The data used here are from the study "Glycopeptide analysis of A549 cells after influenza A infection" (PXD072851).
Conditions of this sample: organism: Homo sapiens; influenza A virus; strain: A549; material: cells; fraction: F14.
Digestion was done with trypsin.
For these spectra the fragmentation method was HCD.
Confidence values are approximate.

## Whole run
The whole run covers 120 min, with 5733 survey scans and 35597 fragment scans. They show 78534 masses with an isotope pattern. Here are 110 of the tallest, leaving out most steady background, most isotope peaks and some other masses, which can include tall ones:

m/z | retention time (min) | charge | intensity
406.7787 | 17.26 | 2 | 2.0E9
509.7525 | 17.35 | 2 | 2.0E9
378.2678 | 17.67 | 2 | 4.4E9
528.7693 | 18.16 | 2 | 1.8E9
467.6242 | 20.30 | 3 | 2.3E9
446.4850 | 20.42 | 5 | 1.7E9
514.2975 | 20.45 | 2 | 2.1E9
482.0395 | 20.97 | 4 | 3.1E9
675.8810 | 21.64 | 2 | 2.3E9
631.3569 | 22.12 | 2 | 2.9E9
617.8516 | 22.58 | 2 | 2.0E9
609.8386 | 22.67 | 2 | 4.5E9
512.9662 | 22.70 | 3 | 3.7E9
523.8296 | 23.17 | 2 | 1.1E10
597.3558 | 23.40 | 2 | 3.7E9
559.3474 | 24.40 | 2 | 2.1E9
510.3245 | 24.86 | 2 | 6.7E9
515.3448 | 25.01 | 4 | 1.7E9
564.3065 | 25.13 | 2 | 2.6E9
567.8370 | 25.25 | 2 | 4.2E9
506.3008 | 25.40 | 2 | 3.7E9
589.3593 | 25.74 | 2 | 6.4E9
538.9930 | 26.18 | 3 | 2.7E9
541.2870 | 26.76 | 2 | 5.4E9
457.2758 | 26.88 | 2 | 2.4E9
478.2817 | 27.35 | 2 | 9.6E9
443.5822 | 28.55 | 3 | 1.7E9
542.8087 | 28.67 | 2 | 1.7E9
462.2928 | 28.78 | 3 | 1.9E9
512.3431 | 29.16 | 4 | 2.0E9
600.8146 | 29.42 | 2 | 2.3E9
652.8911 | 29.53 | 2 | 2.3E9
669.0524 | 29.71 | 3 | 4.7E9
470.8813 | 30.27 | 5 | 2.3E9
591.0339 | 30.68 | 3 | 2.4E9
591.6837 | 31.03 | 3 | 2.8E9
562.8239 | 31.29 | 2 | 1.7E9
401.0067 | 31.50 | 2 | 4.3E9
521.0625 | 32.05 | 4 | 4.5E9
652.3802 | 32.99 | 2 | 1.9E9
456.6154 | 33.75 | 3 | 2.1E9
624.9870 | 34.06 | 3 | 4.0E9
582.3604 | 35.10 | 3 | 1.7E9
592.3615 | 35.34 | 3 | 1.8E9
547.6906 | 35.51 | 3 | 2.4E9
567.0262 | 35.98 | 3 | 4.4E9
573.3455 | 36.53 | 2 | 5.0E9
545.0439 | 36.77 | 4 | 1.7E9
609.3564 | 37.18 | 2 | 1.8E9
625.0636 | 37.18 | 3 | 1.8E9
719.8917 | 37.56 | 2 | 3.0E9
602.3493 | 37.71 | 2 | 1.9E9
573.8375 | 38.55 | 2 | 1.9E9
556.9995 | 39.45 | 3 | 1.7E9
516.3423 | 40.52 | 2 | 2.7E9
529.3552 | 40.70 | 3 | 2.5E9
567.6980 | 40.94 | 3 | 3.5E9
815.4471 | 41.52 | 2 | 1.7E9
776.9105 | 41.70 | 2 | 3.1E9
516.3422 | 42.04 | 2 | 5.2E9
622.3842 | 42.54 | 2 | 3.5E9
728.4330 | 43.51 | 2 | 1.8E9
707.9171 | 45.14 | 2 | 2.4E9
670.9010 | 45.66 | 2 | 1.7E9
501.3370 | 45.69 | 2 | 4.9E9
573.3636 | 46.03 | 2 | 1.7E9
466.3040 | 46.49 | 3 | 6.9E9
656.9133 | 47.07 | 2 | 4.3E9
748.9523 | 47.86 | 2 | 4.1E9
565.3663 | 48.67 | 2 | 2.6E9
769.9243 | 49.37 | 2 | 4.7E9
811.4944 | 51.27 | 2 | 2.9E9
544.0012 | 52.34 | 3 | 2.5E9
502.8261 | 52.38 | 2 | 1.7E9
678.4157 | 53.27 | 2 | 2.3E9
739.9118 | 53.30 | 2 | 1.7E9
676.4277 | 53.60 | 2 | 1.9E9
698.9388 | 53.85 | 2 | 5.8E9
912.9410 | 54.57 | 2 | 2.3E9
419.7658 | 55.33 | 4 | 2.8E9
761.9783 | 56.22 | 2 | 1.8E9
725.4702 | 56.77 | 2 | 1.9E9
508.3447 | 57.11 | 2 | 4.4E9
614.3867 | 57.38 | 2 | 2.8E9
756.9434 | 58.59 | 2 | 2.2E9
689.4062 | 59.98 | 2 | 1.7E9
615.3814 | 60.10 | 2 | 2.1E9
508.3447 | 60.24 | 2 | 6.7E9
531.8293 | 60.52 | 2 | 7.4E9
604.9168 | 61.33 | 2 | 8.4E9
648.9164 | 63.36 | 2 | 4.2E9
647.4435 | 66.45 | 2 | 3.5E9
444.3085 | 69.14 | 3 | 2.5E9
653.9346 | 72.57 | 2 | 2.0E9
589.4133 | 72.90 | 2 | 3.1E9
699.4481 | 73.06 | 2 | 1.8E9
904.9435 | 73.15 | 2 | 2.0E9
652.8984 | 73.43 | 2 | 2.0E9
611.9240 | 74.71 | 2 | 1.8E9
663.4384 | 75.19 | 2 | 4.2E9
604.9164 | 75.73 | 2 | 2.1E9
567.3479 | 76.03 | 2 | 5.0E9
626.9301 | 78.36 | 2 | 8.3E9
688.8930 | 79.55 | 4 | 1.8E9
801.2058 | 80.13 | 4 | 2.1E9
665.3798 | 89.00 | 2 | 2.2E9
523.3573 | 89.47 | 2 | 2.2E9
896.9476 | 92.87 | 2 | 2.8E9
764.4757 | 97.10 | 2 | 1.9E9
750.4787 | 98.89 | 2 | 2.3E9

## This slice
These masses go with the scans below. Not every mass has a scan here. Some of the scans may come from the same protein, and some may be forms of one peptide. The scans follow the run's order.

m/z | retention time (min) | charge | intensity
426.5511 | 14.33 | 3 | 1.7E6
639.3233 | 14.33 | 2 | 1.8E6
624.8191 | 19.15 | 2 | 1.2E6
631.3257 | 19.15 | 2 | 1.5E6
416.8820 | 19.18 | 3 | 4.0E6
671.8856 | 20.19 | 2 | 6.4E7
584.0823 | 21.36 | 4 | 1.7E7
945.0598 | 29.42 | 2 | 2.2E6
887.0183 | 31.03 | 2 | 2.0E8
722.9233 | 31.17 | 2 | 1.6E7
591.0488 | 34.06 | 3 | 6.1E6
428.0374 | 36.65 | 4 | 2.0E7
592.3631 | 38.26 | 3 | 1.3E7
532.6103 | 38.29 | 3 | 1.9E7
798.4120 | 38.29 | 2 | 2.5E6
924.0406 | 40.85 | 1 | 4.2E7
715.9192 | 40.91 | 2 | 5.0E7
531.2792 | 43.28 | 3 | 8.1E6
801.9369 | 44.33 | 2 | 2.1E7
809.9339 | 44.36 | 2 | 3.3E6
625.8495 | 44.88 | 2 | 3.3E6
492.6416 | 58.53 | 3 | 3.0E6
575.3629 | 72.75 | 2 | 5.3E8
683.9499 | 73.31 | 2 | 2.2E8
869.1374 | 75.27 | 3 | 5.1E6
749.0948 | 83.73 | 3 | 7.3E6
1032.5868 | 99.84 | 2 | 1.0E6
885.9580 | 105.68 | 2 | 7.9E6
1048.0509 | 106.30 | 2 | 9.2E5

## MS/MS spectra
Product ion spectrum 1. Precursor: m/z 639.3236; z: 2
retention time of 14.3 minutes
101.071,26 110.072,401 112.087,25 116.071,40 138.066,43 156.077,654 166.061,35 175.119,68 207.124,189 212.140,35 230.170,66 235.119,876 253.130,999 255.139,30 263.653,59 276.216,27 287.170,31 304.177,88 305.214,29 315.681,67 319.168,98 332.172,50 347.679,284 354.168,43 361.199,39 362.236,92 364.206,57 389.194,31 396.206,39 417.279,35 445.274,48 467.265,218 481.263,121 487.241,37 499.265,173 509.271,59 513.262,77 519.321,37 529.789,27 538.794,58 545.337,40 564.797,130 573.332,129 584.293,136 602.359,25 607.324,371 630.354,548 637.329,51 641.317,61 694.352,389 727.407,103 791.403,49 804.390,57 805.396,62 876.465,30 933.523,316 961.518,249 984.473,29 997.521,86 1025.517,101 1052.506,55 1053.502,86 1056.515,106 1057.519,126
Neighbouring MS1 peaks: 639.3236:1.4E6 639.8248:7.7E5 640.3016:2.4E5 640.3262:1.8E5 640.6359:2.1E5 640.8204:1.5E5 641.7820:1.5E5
Candidate: (tmtpro)-GM(ox)QGPPHPH
Probability: 0.99
Protein: pre-mRNA 3' end processing protein WDR33 (WDR33, Q9C0J8)
What each peak is: 101.07 (immonium Q), 110.07 (immonium H), 138.07 (y1-H2O), 156.08 (y1), 235.12 (y2-H2O), 253.13 (y2), 305.21 (tag ion), 332.17 (PPH internal), 362.24 (b1), 389.19 (GPPH internal), 445.27 (b2-CH4SO), 487.24 (y4), 509.27 (b2), 513.26 (b7²⁺), 573.33 (b3-CH4SO), 584.29 (y5), 607.32 (p-CH4SO²⁺), 630.35 (b4-CH4SO), 637.33 (b3), 641.32 (y6), 694.35 (b4), 727.41 (b5-CH4SO), 791.40 (b5), 961.52 (b7-CH4SO), 997.52 (a7), 1025.52 (b7)

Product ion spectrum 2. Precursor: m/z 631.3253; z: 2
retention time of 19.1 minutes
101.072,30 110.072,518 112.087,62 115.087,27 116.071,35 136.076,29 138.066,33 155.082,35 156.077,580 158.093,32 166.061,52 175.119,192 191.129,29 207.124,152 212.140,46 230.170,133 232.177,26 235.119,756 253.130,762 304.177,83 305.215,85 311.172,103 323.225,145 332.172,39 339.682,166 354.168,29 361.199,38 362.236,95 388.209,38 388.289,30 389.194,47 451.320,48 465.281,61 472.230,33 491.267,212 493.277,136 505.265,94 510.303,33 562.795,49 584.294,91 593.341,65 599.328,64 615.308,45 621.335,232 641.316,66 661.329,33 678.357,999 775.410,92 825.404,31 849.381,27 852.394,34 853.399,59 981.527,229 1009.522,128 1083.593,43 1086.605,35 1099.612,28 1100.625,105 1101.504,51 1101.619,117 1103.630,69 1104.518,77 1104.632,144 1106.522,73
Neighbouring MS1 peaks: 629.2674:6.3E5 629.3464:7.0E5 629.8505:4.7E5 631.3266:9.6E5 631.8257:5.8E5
Against scan 1, this peptide measures about 16.00 Da lighter. Shared peaks include scan 1's b1, y1, y2, y5 and y6. Shifted by that mass: that scan's b2 to 493.28, b3 to 621.34, b4 to 678.36, b5 to 775.41, b7 to 1009.52.
Candidate: (tmtpro)-GMQGPPHPH
Probability: 0.99
Protein: pre-mRNA 3' end processing protein WDR33 (WDR33, Q9C0J8)
What each peak is: 101.07 (immonium Q), 110.07 (immonium H), 138.07 (y1-H2O), 155.08 (GP internal), 156.08 (y1), 235.12 (y2-H2O), 253.13 (y2), 305.22 (tag ion), 332.17 (PPH internal), 362.24 (b1), 389.19 (GPPH internal), 465.28 (a2), 493.28 (b2), 505.27 (b7²⁺), 584.29 (y5), 593.34 (a3), 621.34 (b3), 641.32 (y6), 661.33 (b4-NH3), 678.36 (b4), 775.41 (b5), 981.53 (a7), 1009.52 (b7)

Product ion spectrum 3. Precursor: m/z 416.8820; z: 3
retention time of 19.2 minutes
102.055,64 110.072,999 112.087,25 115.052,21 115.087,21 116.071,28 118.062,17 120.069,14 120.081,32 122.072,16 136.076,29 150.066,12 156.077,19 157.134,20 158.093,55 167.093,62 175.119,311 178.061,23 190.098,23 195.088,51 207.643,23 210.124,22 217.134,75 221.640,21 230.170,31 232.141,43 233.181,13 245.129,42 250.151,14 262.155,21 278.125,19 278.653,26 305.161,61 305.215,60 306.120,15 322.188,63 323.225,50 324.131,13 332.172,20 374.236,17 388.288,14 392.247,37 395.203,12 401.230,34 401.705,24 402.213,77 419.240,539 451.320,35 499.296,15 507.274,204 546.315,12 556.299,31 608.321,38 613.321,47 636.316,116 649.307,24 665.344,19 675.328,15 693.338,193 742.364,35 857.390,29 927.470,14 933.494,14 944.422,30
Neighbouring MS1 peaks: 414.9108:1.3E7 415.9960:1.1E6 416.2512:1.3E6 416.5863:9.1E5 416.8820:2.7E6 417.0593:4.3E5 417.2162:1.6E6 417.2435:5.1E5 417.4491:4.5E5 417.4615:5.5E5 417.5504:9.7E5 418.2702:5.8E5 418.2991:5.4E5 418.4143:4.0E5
Candidate: (tmtpro)-SDEGHPFR
Probability: 0.99
Protein: Reticulon-4 (RTN4, Q9NQC3)
What each peak is: 102.06 (immonium E), 110.07 (immonium H), 112.09 (immonium R-NH3), 120.08 (immonium F), 158.09 (y1-NH3), 167.09 (GH-CO internal), 175.12 (y1), 195.09 (GH internal), 210.12 (y3²⁺), 217.13 (PF-CO internal), 245.13 (PF internal), 278.65 (y4²⁺), 305.16 (y2-NH3), 305.22 (tag ion), 306.12 (EGH-H2O internal), 322.19 (y2), 324.13 (EGH internal), 392.25 (b1), 401.23 (y3-H2O), 402.21 (y3-NH3), 419.24 (y3), 507.27 (b2), 556.30 (y4), 608.32 (a3), 613.32 (y5), 636.32 (b3), 665.34 (a4), 675.33 (b4-H2O), 693.34 (b4), 742.36 (y6), 857.39 (y7)

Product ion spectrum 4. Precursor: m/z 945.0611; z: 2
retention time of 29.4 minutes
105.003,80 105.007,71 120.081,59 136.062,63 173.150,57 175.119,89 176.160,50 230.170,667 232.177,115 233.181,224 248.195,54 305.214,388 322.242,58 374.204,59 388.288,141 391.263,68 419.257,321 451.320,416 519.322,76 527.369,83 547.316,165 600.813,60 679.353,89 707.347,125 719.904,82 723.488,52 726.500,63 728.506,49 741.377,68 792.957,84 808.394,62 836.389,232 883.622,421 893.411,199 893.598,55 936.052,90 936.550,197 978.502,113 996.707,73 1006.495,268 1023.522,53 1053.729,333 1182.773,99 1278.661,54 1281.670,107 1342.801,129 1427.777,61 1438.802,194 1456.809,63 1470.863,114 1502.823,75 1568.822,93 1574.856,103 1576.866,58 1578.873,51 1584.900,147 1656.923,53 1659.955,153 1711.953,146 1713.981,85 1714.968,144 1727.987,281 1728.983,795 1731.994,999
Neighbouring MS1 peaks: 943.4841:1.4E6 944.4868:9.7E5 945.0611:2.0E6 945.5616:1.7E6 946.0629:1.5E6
Candidate: (tmtpro)-NQC(cam)EGIK(tmtpro)K(tmtpro)
Probability: 0.99
Protein: Exportin-1 (XPO1, O14980)
What each peak is: 305.21 (tag ion), 391.26 (a1), 419.26 (b1), 451.32 (y1), 519.32 (a2), 527.37 (y4²⁺), 547.32 (b2), 679.35 (a3), 707.35 (b3), 719.90 (b7²⁺), 808.39 (a4), 836.39 (b4), 883.62 (y2), 893.41 (b5), 936.05 (p-H2O²⁺), 936.55 (p-NH3²⁺), 978.50 (a6), 996.71 (y3), 1006.50 (b6), 1053.73 (y4), 1182.77 (y5), 1342.80 (y6), 1438.80 (b7), 1470.86 (y7)

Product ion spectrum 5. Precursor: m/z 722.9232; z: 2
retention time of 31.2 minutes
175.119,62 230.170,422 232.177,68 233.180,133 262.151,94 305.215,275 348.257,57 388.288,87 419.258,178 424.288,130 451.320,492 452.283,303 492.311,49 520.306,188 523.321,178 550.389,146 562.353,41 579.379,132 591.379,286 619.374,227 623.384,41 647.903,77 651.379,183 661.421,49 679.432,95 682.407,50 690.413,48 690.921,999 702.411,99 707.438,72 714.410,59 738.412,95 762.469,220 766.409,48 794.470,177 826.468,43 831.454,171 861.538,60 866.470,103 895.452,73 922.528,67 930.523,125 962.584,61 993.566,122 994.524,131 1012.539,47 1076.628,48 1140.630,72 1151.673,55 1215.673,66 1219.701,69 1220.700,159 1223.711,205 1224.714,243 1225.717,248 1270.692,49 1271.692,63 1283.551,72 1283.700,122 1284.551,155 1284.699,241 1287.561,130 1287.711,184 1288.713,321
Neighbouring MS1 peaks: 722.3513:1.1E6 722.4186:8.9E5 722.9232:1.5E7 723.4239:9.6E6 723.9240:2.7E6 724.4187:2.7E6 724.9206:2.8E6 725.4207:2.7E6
Candidate: (tmtpro)-NTVM(ox)EVK(tmtpro)
Probability: 0.99
Protein: pre-mRNA 3' end processing protein WDR33 (WDR33, Q9C0J8)
What each peak is: 305.22 (tag ion), 419.26 (b1), 451.32 (y1), 492.31 (a2), 520.31 (b2), 550.39 (y2), 591.38 (a3), 619.37 (b3), 661.42 (y3-H2O), 679.43 (y3), 690.92 (p-CH4SO²⁺), 702.41 (b4-CH4SO), 714.41 (p-NH3²⁺), 738.41 (a4), 762.47 (y4-CH4SO), 766.41 (b4), 826.47 (y4), 831.45 (b5-CH4SO), 861.54 (y5-CH4SO), 895.45 (b5), 930.52 (b6-CH4SO), 962.58 (y6-CH4SO), 994.52 (b6)

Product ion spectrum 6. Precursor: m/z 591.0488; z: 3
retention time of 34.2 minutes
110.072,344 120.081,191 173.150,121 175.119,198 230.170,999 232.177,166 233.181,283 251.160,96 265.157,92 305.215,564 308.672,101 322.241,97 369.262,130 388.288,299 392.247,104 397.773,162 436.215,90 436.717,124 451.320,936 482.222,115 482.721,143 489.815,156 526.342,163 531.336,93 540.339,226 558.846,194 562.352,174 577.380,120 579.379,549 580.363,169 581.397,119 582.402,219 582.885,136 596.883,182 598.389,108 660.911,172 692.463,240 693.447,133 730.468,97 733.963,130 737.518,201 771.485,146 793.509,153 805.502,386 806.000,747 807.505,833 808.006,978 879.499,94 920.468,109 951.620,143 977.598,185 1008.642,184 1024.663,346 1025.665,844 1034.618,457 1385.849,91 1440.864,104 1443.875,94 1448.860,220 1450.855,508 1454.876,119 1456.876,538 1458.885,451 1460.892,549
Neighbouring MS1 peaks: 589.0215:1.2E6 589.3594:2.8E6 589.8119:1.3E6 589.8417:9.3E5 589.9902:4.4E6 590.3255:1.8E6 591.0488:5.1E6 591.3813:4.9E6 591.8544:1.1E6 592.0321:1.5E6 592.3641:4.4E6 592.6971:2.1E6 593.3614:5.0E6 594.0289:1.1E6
Candidate: (tmtpro)-K(tmtpro)GPSTIQK(tmtpro)
Probability: 0.99
Protein: Transcription elongation factor SPT6 (SUPT6H, Q7KZ85)
What each peak is: 305.22 (tag ion), 369.26 (b1²⁺), 397.77 (b2²⁺), 451.32 (y1), 489.82 (b4²⁺), 531.34 (b5-H2O²⁺), 540.34 (b5²⁺), 562.35 (y2-NH3), 579.38 (y2), 596.88 (b6²⁺), 660.91 (b7²⁺), 692.46 (y3), 737.52 (b1), 793.51 (y4), 977.60 (y6), 1034.62 (y7)

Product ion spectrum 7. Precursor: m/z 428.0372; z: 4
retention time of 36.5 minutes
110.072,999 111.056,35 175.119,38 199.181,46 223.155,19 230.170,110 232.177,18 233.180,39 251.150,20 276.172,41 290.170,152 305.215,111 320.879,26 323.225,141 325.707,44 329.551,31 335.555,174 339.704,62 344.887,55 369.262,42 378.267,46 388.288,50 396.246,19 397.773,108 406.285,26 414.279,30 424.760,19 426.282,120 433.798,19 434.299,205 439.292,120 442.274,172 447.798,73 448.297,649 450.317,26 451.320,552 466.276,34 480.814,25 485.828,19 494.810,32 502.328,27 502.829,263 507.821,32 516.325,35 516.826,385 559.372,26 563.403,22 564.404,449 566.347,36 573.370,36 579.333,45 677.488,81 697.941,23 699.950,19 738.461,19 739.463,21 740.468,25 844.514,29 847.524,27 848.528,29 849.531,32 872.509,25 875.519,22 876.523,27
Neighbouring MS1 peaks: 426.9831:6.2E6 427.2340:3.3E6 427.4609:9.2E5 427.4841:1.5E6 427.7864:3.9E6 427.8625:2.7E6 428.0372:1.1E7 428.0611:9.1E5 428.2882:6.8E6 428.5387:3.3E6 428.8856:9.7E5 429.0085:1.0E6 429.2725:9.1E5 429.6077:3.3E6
Candidate: (tmtpro)-K(tmtpro)GTHLLK(tmtpro)
Probability: 0.99
Protein: Transcription elongation factor SPT6 (SUPT6H, Q7KZ85)
What each peak is: 110.07 (immonium H), 223.16 (HL-CO internal), 251.15 (HL internal), 305.22 (tag ion), 344.89 (b4³⁺), 369.26 (b1²⁺), 397.77 (b2²⁺), 439.29 (b3-H2O²⁺), 448.30 (b3²⁺), 451.32 (y1), 507.82 (b4-H2O²⁺), 516.83 (b4²⁺), 564.40 (y2), 573.37 (b5²⁺), 677.49 (y3)

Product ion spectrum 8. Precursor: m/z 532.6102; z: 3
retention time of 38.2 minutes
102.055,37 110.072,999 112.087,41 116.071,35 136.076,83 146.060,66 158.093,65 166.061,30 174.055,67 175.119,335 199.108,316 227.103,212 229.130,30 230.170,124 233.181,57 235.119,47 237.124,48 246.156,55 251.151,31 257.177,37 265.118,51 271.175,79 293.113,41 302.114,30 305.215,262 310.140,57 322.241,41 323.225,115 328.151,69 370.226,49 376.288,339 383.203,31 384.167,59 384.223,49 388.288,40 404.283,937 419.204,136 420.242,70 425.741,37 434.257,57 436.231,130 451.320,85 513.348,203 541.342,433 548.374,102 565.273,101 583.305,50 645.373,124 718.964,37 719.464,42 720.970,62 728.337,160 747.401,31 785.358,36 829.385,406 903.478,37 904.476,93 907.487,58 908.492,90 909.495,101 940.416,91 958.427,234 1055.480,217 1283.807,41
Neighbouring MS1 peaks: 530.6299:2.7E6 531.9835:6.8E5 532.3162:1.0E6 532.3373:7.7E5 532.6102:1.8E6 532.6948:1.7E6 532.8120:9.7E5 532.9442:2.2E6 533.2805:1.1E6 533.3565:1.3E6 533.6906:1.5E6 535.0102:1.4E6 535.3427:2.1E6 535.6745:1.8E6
Candidate: (tmtpro)-VHPETYEW(kyn)AR
Probability: 0.90
Protein: Transcription elongation factor SPT6 (SUPT6H, Q7KZ85)
What each peak is: 102.06 (immonium E), 110.07 (immonium H), 112.09 (immonium R-NH3), 136.08 (immonium Y), 158.09 (y1-NH3), 175.12 (y1), 199.11 (PE-CO internal), 227.10 (PE internal), 229.13 (y2-NH3), 235.12 (HP internal), 237.12 (TY-CO internal), 246.16 (y2), 265.12 (TY internal), 271.18 (b2²⁺), 293.11 (YE internal), 305.22 (tag ion), 310.14 (PET-H2O internal), 328.15 (PET internal), 376.29 (a1), 384.22 (b4²⁺), 404.28 (b1), 419.20 (y3-NH3), 425.74 (b5-H2O²⁺), 436.23 (y3), 513.35 (a2), 541.34 (b2), 565.27 (y4), 728.34 (y5), 829.39 (y6), 940.42 (y7-H2O), 958.43 (y7), 1055.48 (y8)

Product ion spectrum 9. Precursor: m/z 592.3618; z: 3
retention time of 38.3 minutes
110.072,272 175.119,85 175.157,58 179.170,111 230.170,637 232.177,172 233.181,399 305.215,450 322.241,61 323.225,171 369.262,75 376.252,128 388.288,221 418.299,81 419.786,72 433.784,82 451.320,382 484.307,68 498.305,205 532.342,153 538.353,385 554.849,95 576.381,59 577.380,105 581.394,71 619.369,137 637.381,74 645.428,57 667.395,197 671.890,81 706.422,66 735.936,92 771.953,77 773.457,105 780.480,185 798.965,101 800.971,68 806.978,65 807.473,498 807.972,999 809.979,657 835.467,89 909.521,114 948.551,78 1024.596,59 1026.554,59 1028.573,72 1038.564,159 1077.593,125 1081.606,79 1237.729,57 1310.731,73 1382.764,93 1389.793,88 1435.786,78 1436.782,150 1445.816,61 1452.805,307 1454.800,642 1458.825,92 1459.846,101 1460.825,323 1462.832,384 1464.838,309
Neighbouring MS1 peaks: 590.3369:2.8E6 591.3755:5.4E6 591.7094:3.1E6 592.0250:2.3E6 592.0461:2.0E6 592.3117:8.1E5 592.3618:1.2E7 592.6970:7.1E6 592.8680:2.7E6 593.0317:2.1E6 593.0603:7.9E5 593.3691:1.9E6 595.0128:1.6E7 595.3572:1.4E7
Candidate: (tmtpro)-K(tmtpro)EELESK(tmtpro)
Probability: 0.99
Protein: Calmodulin-regulated spectrin-associated protein 2 (CAMSAP2, Q08AD1)
What each peak is: 305.22 (tag ion), 369.26 (b1²⁺), 433.78 (b2²⁺), 451.32 (y1), 498.31 (b3²⁺), 538.35 (y2), 554.85 (b4²⁺), 619.37 (b5²⁺), 667.40 (y3), 780.48 (y4), 909.52 (y5), 1038.56 (y6), 1237.73 (b5)

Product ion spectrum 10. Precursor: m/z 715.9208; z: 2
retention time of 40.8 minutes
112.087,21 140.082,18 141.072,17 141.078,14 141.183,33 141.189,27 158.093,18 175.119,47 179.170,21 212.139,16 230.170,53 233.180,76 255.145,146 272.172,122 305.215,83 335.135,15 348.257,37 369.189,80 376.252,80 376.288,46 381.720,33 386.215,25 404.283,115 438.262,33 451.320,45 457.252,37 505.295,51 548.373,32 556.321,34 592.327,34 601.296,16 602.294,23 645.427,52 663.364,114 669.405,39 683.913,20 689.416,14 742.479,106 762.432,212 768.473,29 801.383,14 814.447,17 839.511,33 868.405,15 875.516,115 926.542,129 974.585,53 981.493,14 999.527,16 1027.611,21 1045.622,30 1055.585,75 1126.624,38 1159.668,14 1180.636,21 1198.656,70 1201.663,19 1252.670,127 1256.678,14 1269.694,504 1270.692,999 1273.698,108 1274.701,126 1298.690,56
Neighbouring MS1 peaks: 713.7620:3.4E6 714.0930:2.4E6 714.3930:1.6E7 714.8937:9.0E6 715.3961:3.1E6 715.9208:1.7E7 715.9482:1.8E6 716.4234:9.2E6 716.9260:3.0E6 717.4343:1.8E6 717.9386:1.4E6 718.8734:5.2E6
Candidate: (tmtpro)-AESAVIVANPR
Probability: 0.99
Protein: Reticulon-4 (RTN4, Q9NQC3)
What each peak is: 112.09 (immonium R-NH3), 158.09 (y1-NH3), 175.12 (y1), 255.15 (y2-NH3), 272.17 (y2), 305.22 (tag ion), 348.26 (a1), 369.19 (y3-NH3), 376.25 (b1), 386.22 (y3), 457.25 (y4), 505.30 (b2), 556.32 (y5), 592.33 (b3), 663.36 (b4), 669.41 (y6), 762.43 (b5), 768.47 (y7), 839.51 (y8), 875.52 (b6), 926.54 (y9), 974.59 (b7), 1027.61 (b8-H2O), 1045.62 (b8), 1055.59 (y10), 1159.67 (b9)

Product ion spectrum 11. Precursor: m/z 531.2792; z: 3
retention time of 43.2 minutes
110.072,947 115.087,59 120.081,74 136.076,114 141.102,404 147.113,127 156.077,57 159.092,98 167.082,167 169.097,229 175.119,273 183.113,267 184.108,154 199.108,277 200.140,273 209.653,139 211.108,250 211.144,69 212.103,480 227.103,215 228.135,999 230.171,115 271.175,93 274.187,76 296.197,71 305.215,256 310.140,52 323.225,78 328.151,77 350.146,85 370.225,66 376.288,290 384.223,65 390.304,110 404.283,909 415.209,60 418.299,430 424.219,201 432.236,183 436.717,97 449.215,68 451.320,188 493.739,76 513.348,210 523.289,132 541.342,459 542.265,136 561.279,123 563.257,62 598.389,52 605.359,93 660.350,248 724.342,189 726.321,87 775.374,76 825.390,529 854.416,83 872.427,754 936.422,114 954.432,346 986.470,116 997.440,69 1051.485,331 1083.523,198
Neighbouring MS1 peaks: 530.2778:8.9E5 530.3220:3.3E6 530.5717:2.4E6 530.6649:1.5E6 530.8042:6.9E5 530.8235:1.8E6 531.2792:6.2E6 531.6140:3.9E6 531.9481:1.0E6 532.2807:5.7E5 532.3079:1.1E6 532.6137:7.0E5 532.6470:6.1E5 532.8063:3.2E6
Compared with scan 8, this peptide measures about 3.99 Da lighter. Recurring here: scan 8's b1, b2, b2²⁺, b4²⁺ and y1. Moved by the same mass: that scan's y3 to 432.24, y4 to 561.28, y5 to 724.34, y6 to 825.39, y7 to 954.43.
Candidate: (tmtpro)-VHPETYEWAR
Probability: 0.99
Protein: Transcription elongation factor SPT6 (SUPT6H, Q7KZ85)
What each peak is: 110.07 (immonium H), 136.08 (immonium Y), 159.09 (immonium W), 175.12 (y1), 271.18 (b2²⁺), 305.22 (tag ion), 310.14 (PET-H2O internal), 328.15 (PET internal), 376.29 (a1), 384.22 (b4²⁺), 404.28 (b1), 415.21 (y3-NH3), 432.24 (y3), 513.35 (a2), 541.34 (b2), 561.28 (y4), 724.34 (y5), 825.39 (y6), 936.42 (y7-H2O), 954.43 (y7), 1051.49 (y8)

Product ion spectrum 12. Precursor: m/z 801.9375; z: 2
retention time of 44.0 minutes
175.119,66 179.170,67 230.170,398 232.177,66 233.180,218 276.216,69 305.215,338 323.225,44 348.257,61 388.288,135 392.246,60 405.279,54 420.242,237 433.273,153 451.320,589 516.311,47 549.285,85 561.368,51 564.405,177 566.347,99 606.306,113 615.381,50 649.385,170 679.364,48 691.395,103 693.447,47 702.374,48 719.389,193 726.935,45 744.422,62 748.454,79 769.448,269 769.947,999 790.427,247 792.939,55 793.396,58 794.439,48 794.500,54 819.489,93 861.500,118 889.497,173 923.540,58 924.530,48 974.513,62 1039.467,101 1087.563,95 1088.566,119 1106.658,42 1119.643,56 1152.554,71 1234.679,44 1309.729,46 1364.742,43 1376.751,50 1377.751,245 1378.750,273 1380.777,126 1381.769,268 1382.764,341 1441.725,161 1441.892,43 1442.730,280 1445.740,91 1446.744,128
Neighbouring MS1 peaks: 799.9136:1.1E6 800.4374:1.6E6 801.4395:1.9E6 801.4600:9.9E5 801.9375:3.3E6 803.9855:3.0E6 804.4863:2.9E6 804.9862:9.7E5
Candidate: (tmtpro)-SSAENMDLK(tmtpro)
Probability: 0.90
Protein: Reticulon-4 (RTN4, Q9NQC3)
What each peak is: 305.22 (tag ion), 392.25 (b1), 451.32 (y1), 564.41 (y2), 679.36 (b4), 792.94 (p-H2O²⁺), 793.40 (b5), 924.53 (y5), 1039.47 (b7), 1152.55 (b8)

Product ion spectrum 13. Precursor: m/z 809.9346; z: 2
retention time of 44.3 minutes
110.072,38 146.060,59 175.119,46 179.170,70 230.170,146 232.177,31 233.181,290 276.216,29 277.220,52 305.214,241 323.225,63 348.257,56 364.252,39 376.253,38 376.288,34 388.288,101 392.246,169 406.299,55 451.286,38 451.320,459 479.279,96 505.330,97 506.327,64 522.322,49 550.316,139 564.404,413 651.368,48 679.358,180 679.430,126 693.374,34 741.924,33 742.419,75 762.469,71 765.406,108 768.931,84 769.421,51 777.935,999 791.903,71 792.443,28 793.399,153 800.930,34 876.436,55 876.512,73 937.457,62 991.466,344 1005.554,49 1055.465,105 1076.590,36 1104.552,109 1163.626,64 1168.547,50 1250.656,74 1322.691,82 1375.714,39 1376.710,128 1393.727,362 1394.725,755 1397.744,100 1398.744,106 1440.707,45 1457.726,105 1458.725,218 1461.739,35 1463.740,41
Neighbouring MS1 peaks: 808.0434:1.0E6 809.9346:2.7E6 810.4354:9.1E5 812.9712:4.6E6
Compared with scan 12, the neutral mass is about 15.99 Da heavier. Recurring here: scan 12's b1, b4, b5, y1 and y2. Moved by the same mass: that scan's b7 to 1055.47, b8 to 1168.55.
Candidate: (tmtpro)-SSAENM(ox)DLK(tmtpro)
Probability: 0.99
Protein: Reticulon-4 (RTN4, Q9NQC3)
What each peak is: 305.21 (tag ion), 364.25 (a1), 392.25 (b1), 451.29 (a2), 451.32 (y1), 479.28 (b2), 522.32 (a3), 550.32 (b3), 564.40 (y2), 679.36 (b4), 679.43 (y3), 762.47 (y4-CH4SO), 765.41 (a5), 777.94 (p-CH4SO²⁺), 793.40 (b5), 800.93 (p-H2O²⁺), 876.44 (b6-CH4SO), 876.51 (y5-CH4SO), 991.47 (b7-CH4SO), 1005.55 (y6-CH4SO), 1055.47 (b7), 1076.59 (y7-CH4SO), 1104.55 (b8-CH4SO), 1163.63 (y8-CH4SO), 1168.55 (b8)

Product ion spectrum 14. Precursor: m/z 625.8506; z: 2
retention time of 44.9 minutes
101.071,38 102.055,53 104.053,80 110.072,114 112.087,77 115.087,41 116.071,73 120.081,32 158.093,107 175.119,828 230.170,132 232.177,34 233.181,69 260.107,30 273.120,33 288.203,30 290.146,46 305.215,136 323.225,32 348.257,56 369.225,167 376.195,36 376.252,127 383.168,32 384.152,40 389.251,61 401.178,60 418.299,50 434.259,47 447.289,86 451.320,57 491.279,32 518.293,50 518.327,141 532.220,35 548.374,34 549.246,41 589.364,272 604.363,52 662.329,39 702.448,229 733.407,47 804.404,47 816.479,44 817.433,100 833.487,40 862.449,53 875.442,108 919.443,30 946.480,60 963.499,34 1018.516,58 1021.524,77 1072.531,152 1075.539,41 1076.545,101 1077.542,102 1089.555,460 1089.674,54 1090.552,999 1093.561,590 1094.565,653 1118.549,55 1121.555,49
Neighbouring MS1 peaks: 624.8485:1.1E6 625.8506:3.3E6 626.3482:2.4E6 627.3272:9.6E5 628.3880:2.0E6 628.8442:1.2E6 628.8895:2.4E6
Candidate: (tmtpro)-AAAALMQDR
Probability: 0.90
Protein: Ras and Rab interactor 1 (RIN1, Q13671)
What each peak is: 101.07 (immonium Q), 104.05 (immonium M), 112.09 (immonium R-NH3), 158.09 (y1-NH3), 175.12 (y1), 273.12 (y2-NH3), 290.15 (y2), 305.22 (tag ion), 348.26 (a1), 376.25 (b1), 401.18 (y3-NH3), 447.29 (b2), 518.33 (b3), 532.22 (y4-NH3), 549.25 (y4), 589.36 (b4), 662.33 (y5), 702.45 (b5), 804.40 (y7), 833.49 (b6), 875.44 (y8)

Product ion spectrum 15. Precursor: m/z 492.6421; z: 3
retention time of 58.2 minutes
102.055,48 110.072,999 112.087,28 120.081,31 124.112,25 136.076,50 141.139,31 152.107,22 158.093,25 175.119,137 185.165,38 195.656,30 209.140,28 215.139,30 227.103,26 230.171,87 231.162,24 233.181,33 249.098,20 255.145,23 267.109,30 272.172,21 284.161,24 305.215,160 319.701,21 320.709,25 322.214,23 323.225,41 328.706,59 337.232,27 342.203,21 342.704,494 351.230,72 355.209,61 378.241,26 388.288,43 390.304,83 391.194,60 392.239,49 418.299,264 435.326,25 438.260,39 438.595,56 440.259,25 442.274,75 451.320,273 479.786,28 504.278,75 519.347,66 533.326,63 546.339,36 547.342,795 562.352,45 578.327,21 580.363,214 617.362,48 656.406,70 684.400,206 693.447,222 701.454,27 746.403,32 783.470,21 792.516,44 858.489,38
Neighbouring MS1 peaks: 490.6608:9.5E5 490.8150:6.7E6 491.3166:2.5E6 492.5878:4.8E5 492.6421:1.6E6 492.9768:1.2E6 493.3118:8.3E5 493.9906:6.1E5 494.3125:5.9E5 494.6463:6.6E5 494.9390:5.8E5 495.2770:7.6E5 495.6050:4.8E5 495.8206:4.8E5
Candidate: (tmtpro)-LEHVLEK(tmtpro)
Probability: 0.99
Protein: Ras and Rab interactor 1 (RIN1, Q13671)
What each peak is: 102.06 (immonium E), 110.07 (immonium H), 249.10 (EH-H2O internal), 267.11 (EH internal), 305.22 (tag ion), 342.20 (VLE internal), 342.70 (b3²⁺), 390.30 (a1), 392.24 (b4²⁺), 418.30 (b1), 451.32 (y1), 519.35 (a2), 547.34 (b2), 562.35 (y2-H2O), 580.36 (y2), 656.41 (a3), 684.40 (b3), 693.45 (y3), 783.47 (b4), 792.52 (y4)

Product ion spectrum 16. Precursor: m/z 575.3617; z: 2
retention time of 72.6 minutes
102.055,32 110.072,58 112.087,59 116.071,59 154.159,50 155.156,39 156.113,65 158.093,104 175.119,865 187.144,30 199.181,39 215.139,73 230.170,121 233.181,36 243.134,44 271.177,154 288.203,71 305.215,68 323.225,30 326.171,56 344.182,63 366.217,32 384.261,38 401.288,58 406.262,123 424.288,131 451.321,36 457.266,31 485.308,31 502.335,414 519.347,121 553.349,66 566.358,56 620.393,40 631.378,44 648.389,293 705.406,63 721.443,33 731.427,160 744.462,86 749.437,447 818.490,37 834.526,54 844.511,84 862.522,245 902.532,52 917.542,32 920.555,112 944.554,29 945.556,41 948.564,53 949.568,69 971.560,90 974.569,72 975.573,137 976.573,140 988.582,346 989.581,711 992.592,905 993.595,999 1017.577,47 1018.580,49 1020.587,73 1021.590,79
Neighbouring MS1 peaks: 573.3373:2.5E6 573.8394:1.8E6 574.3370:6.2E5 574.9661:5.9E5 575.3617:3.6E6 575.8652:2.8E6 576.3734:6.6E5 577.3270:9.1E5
Candidate: (tmtpro)-TLETLLR
Probability: 0.55
Runners-up: (tmtpro)-TLETLIR (0.35); (tmtpro)-TLETILR (0.10)
Mass alone cannot separate the I and L versions.
Protein: Exportin-1 (XPO1, O14980) (or a close relative)
What each peak is, taking the likeliest candidate: 102.06 (immonium E), 112.09 (immonium R-NH3), 158.09 (y1-NH3), 175.12 (y1), 271.18 (y2-NH3), 288.20 (y2), 305.22 (tag ion), 326.17 (LET-H2O internal), 344.18 (LET internal), 384.26 (y3-NH3), 401.29 (y3), 406.26 (b1), 457.27 (LETL internal), 485.31 (y4-NH3), 502.34 (y4), 519.35 (b2), 566.36 (p-H2O²⁺), 620.39 (a3), 631.38 (y5), 648.39 (b3), 721.44 (a4), 731.43 (b4-H2O), 744.46 (y6), 749.44 (b4), 834.53 (a5), 844.51 (b5-H2O), 862.52 (b5)

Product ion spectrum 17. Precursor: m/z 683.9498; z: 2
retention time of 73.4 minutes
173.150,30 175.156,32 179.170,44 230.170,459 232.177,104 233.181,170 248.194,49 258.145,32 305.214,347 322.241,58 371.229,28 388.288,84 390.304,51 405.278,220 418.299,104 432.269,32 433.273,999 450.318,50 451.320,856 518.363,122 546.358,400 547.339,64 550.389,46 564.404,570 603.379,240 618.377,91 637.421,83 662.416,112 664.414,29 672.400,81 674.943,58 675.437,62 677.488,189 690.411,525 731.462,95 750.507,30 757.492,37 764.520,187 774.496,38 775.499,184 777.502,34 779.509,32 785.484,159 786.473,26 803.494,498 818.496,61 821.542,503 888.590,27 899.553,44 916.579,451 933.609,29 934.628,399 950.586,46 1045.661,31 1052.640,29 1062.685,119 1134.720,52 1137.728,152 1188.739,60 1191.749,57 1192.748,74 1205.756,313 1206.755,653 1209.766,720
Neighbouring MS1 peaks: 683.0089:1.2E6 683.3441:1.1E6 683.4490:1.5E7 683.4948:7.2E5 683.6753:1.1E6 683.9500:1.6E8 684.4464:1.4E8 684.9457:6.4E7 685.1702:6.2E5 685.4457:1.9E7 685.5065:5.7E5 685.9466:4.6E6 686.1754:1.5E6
Candidate: (tmtpro)-QLGSILK(tmtpro)
Probability: 0.99
Protein: Exportin-1 (XPO1, O14980)
What each peak is: 258.15 (LGS internal), 305.21 (tag ion), 371.23 (LGSI internal), 405.28 (a1), 433.27 (b1), 451.32 (y1), 518.36 (a2), 546.36 (b2), 564.40 (y2), 603.38 (b3), 662.42 (a4), 672.40 (b4-H2O), 674.94 (p-H2O²⁺), 675.44 (p-NH3²⁺), 677.49 (y3), 690.41 (b4), 764.52 (y4), 775.50 (a5), 785.48 (b5-H2O), 786.47 (b5-NH3), 803.49 (b5), 821.54 (y5), 888.59 (a6), 899.55 (b6-NH3), 916.58 (b6), 934.63 (y6)
Looks chimeric with: (tmtpro)-LEALSVK(tmtpro) (2+, m/z 684.44): 547.34 (b2), 550.39 (y2), 618.38 (b3), 637.42 (y3), 731.46 (b4), 750.51 (y4), 818.50 (b5), 950.59 (y6)

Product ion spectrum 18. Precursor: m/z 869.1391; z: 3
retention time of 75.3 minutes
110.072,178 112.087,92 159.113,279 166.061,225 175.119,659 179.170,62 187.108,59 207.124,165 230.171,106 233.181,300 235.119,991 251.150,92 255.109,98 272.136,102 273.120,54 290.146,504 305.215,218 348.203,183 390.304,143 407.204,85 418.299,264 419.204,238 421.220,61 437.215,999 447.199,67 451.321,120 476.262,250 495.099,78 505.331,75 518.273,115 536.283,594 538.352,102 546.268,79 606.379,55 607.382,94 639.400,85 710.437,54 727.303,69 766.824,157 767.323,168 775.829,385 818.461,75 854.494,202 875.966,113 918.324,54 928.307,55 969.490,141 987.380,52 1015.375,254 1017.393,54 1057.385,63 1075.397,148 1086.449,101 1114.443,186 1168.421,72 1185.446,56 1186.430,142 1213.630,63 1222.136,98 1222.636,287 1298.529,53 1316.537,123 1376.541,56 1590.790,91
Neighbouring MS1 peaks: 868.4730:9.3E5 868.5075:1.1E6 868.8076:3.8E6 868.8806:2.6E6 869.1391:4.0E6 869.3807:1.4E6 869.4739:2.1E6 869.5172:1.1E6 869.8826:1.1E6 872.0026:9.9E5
Candidate: (tmtpro)-ISFSDDFSK(tmtpro)N(deam)GSATSK(tmtpro) selected as M+1
Probability: 0.90
Protein: Reticulon-4 (RTN4, Q9NQC3)
What each peak is: 305.22 (tag ion), 390.30 (a1), 418.30 (b1), 451.32 (y1), 476.26 (y7-H2O²⁺), 505.33 (b2), 538.35 (y2), 639.40 (y3), 710.44 (y4), 854.49 (y6), 875.97 (b10²⁺), 969.49 (b6)

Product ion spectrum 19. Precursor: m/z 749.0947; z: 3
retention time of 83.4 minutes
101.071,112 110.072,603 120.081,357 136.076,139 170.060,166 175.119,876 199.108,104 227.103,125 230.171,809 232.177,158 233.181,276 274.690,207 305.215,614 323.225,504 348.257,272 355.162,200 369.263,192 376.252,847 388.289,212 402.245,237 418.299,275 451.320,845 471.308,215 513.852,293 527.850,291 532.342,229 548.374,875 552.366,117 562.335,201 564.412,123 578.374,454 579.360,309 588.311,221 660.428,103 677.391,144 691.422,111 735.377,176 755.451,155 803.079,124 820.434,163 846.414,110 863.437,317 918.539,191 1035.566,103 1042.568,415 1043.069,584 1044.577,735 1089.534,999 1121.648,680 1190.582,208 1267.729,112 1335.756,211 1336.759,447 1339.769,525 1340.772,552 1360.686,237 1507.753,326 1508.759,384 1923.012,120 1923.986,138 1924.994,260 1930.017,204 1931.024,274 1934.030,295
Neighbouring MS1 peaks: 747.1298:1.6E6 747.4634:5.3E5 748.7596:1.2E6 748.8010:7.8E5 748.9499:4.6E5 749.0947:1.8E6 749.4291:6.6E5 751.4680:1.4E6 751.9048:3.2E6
Candidate: (tmtpro)-K(tmtpro)FGLTPEQFGENLR selected as M+1
Probability: 0.99
Protein: Transcription elongation factor SPT6 (SUPT6H, Q7KZ85)
What each peak is: 101.07 (immonium Q), 120.08 (immonium F), 175.12 (y1), 305.22 (tag ion), 355.16 (PEQ internal), 369.26 (b1²⁺), 402.25 (y3), 471.31 (b3²⁺), 527.85 (b4²⁺), 578.37 (b5²⁺), 588.31 (y5), 691.42 (b7²⁺), 735.38 (y6), 755.45 (b8²⁺), 846.41 (y7-NH3), 863.44 (y7), 1089.53 (y9), 1190.58 (y10), 1360.69 (y12), 1507.75 (y13), 1508.76 (y13 13C)

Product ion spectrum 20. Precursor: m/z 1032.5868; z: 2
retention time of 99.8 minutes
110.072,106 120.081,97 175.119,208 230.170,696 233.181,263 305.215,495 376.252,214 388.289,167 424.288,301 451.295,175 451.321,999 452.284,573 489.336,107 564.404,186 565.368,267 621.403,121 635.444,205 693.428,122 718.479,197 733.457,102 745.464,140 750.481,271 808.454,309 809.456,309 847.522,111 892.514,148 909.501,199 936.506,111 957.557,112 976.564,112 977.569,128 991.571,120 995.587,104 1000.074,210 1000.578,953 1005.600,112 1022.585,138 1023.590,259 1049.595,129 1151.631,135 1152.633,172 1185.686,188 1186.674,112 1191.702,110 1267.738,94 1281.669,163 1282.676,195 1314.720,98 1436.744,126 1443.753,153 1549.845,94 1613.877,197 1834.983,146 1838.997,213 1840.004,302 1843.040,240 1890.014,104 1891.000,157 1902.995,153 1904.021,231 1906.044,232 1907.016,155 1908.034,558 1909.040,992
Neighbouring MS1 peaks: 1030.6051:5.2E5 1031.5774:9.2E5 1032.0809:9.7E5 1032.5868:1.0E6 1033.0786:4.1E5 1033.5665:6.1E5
Candidate: (tmtpro)-ALQQFLYVQM(ox)AK(tmtpro)
Probability: 0.90
Protein: Transcription elongation factor SPT6 (SUPT6H, Q7KZ85)
What each peak is: 120.08 (immonium F), 305.22 (tag ion), 376.25 (b1), 451.32 (y1), 489.34 (b2), 733.46 (y4-CH4SO), 745.46 (b4), 892.51 (b5), 995.59 (y6-CH4SO), 1005.60 (b6), 1023.59 (p-H2O²⁺), 1151.63 (b7-NH3), 1152.63 (b7-NH3 13C), 1267.74 (b8), 1613.88 (b11)

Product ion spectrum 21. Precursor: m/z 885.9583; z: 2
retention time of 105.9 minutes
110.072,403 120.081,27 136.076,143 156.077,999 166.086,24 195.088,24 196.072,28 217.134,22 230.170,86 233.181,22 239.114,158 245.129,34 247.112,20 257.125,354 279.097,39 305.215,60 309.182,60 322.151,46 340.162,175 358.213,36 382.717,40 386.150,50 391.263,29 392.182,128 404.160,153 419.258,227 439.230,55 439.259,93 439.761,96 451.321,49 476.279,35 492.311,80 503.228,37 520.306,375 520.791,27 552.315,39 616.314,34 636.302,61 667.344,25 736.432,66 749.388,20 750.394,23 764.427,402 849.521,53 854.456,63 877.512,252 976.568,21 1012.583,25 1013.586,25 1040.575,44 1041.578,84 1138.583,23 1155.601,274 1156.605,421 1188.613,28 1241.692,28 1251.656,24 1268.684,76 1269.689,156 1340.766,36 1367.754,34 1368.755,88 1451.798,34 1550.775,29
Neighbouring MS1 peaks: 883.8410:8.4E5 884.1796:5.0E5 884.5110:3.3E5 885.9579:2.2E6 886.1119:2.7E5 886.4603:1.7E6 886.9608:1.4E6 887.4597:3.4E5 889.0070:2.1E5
Candidate: (tmtpro)-NTPFLYDLVM(ox)TH
Probability: 0.99
Protein: Histone-binding protein RBBP4 (RBBP4, Q09028) (or a close relative)
What each peak is: 110.07 (immonium H), 120.08 (immonium F), 136.08 (immonium Y), 156.08 (y1), 217.13 (PF-CO internal), 239.11 (y2-H2O), 245.13 (PF internal), 247.11 (VM(ox) internal), 257.13 (y2), 279.10 (YD internal), 305.22 (tag ion), 340.16 (y3-CH4SO), 358.21 (PFL internal), 386.15 (y3-H2O), 391.26 (a1), 392.18 (LYD internal), 404.16 (y3), 419.26 (b1), 439.23 (y4-CH4SO), 492.31 (a2), 503.23 (y4), 520.31 (b2), 552.32 (y5-CH4SO), 616.31 (y5), 636.30 (PFLYD internal), 667.34 (y6-CH4SO), 736.43 (a4), 749.39 (PFLYDL internal), 764.43 (b4), 849.52 (a5), 877.51 (b5), 1012.58 (a6), 1013.59 (a6 13C), 1040.58 (b6), 1138.58 (b7-NH3), 1155.60 (b7), 1251.66 (b8-NH3), 1268.68 (b8), 1367.75 (b9)

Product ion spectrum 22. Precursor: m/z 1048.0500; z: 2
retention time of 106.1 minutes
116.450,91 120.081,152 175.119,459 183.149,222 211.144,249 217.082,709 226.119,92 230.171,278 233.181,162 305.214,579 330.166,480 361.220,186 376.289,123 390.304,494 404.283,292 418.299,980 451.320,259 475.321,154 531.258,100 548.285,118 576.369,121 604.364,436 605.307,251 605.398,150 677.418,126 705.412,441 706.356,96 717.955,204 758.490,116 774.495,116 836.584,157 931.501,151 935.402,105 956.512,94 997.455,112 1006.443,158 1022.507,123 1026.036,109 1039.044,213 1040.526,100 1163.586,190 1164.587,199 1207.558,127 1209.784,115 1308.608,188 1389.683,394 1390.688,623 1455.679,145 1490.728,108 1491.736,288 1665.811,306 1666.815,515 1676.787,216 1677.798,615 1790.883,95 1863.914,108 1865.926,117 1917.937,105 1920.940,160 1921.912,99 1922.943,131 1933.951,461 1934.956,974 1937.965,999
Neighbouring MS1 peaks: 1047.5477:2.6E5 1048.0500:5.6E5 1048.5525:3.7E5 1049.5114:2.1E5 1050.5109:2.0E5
Candidate: (tmtpro)-IGETPELC(cam)ALTGPFER selected as M+1
Probability: 0.99
Protein: tRNA wybutosine-synthesizing protein 4 (LCMT2, O60294)
What each peak is: 120.08 (immonium F), 175.12 (y1), 305.21 (tag ion), 390.30 (a1), 418.30 (b1), 475.32 (b2), 531.26 (y4-NH3), 548.29 (y4), 576.37 (a3), 604.36 (b3), 605.31 (y5), 677.42 (a4), 705.41 (b4), 706.36 (y6), 931.50 (b6), 1039.04 (p-NH3²⁺), 1163.59 (y10), 1164.59 (y10 13C), 1389.68 (y12), 1390.69 (y12 13C), 1490.73 (y13), 1491.74 (y13 13C), 1676.79 (y15), 1677.80 (y15 13C)

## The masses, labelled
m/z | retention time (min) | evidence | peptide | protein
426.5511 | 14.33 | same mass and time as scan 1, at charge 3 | (tmtpro)-GM(ox)QGPPHPH | WDR33
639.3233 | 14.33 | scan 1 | (tmtpro)-GM(ox)QGPPHPH | WDR33
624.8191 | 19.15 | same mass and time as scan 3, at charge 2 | (tmtpro)-SDEGHPFR | RTN4
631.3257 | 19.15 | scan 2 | (tmtpro)-GMQGPPHPH | WDR33
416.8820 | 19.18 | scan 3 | (tmtpro)-SDEGHPFR | RTN4
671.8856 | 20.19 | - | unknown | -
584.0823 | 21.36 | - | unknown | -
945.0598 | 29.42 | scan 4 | (tmtpro)-NQC(cam)EGIK(tmtpro)K(tmtpro) | XPO1
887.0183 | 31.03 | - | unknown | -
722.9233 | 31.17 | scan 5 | (tmtpro)-NTVM(ox)EVK(tmtpro) | WDR33
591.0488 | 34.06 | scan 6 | (tmtpro)-K(tmtpro)GPSTIQK(tmtpro) | SUPT6H
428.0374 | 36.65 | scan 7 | (tmtpro)-K(tmtpro)GTHLLK(tmtpro) | SUPT6H
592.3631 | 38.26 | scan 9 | (tmtpro)-K(tmtpro)EELESK(tmtpro) | CAMSAP2
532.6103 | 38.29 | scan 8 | (tmtpro)-VHPETYEW(kyn)AR | SUPT6H
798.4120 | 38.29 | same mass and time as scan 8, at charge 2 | (tmtpro)-VHPETYEW(kyn)AR | SUPT6H
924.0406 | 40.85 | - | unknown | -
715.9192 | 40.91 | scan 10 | (tmtpro)-AESAVIVANPR | RTN4
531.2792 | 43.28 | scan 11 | (tmtpro)-VHPETYEWAR | SUPT6H
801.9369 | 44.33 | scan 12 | (tmtpro)-SSAENMDLK(tmtpro) | RTN4
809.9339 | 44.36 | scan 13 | (tmtpro)-SSAENM(ox)DLK(tmtpro) | RTN4
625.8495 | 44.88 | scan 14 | (tmtpro)-AAAALMQDR | RIN1
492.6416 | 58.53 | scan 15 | (tmtpro)-LEHVLEK(tmtpro) | RIN1
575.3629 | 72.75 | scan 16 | (tmtpro)-TLETLLR (I or L uncertain) | XPO1 (or a close relative)
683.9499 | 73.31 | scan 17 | (tmtpro)-QLGSILK(tmtpro) | XPO1
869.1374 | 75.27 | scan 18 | (tmtpro)-ISFSDDFSK(tmtpro)N(deam)GSATSK(tmtpro) selected as M+1 | RTN4
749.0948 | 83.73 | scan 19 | (tmtpro)-K(tmtpro)FGLTPEQFGENLR selected as M+1 | SUPT6H
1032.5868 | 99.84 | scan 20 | (tmtpro)-ALQQFLYVQM(ox)AK(tmtpro) | SUPT6H
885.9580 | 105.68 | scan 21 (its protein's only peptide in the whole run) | (tmtpro)-NTPFLYDLVM(ox)TH | RBBP4 (or a close relative) (rests on one peptide)
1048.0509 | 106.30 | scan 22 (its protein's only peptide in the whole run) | (tmtpro)-IGETPELC(cam)ALTGPFER selected as M+1 | LCMT2 (rests on one peptide)

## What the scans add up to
- Scans 1, 2 and 5: 2 peptides of pre-mRNA 3' end processing protein WDR33 (WDR33, Q9C0J8). These scans cover residues 289-295 and 748-756 of its 1336 residues.
- Scans 3, 10, 12, 13 and 18: 4 peptides of Reticulon-4 (RTN4, Q9NQC3). These scans cover residues 202-210, 310-320, 932-947 and 1067-1074 of its 1192 residues.
- Scans 4, 16 and 17: 3 peptides of Exportin-1 (XPO1, O14980). These scans cover residues 97-104, 225-231 and 687-693 of its 1071 residues. 1 of the peptides could also come from a close relative.
- Scans 6, 7, 8, 11, 19 and 20: 5 peptides of Transcription elongation factor SPT6 (SUPT6H, Q7KZ85). These scans cover residues 351-358, 538-551, 716-727, 996-1002 and 1058-1067 of its 1726 residues.
- Scans 14 and 15: 2 peptides of Ras and Rab interactor 1 (RIN1, Q13671). These scans cover residues 367-375 and 428-434 of its 783 residues.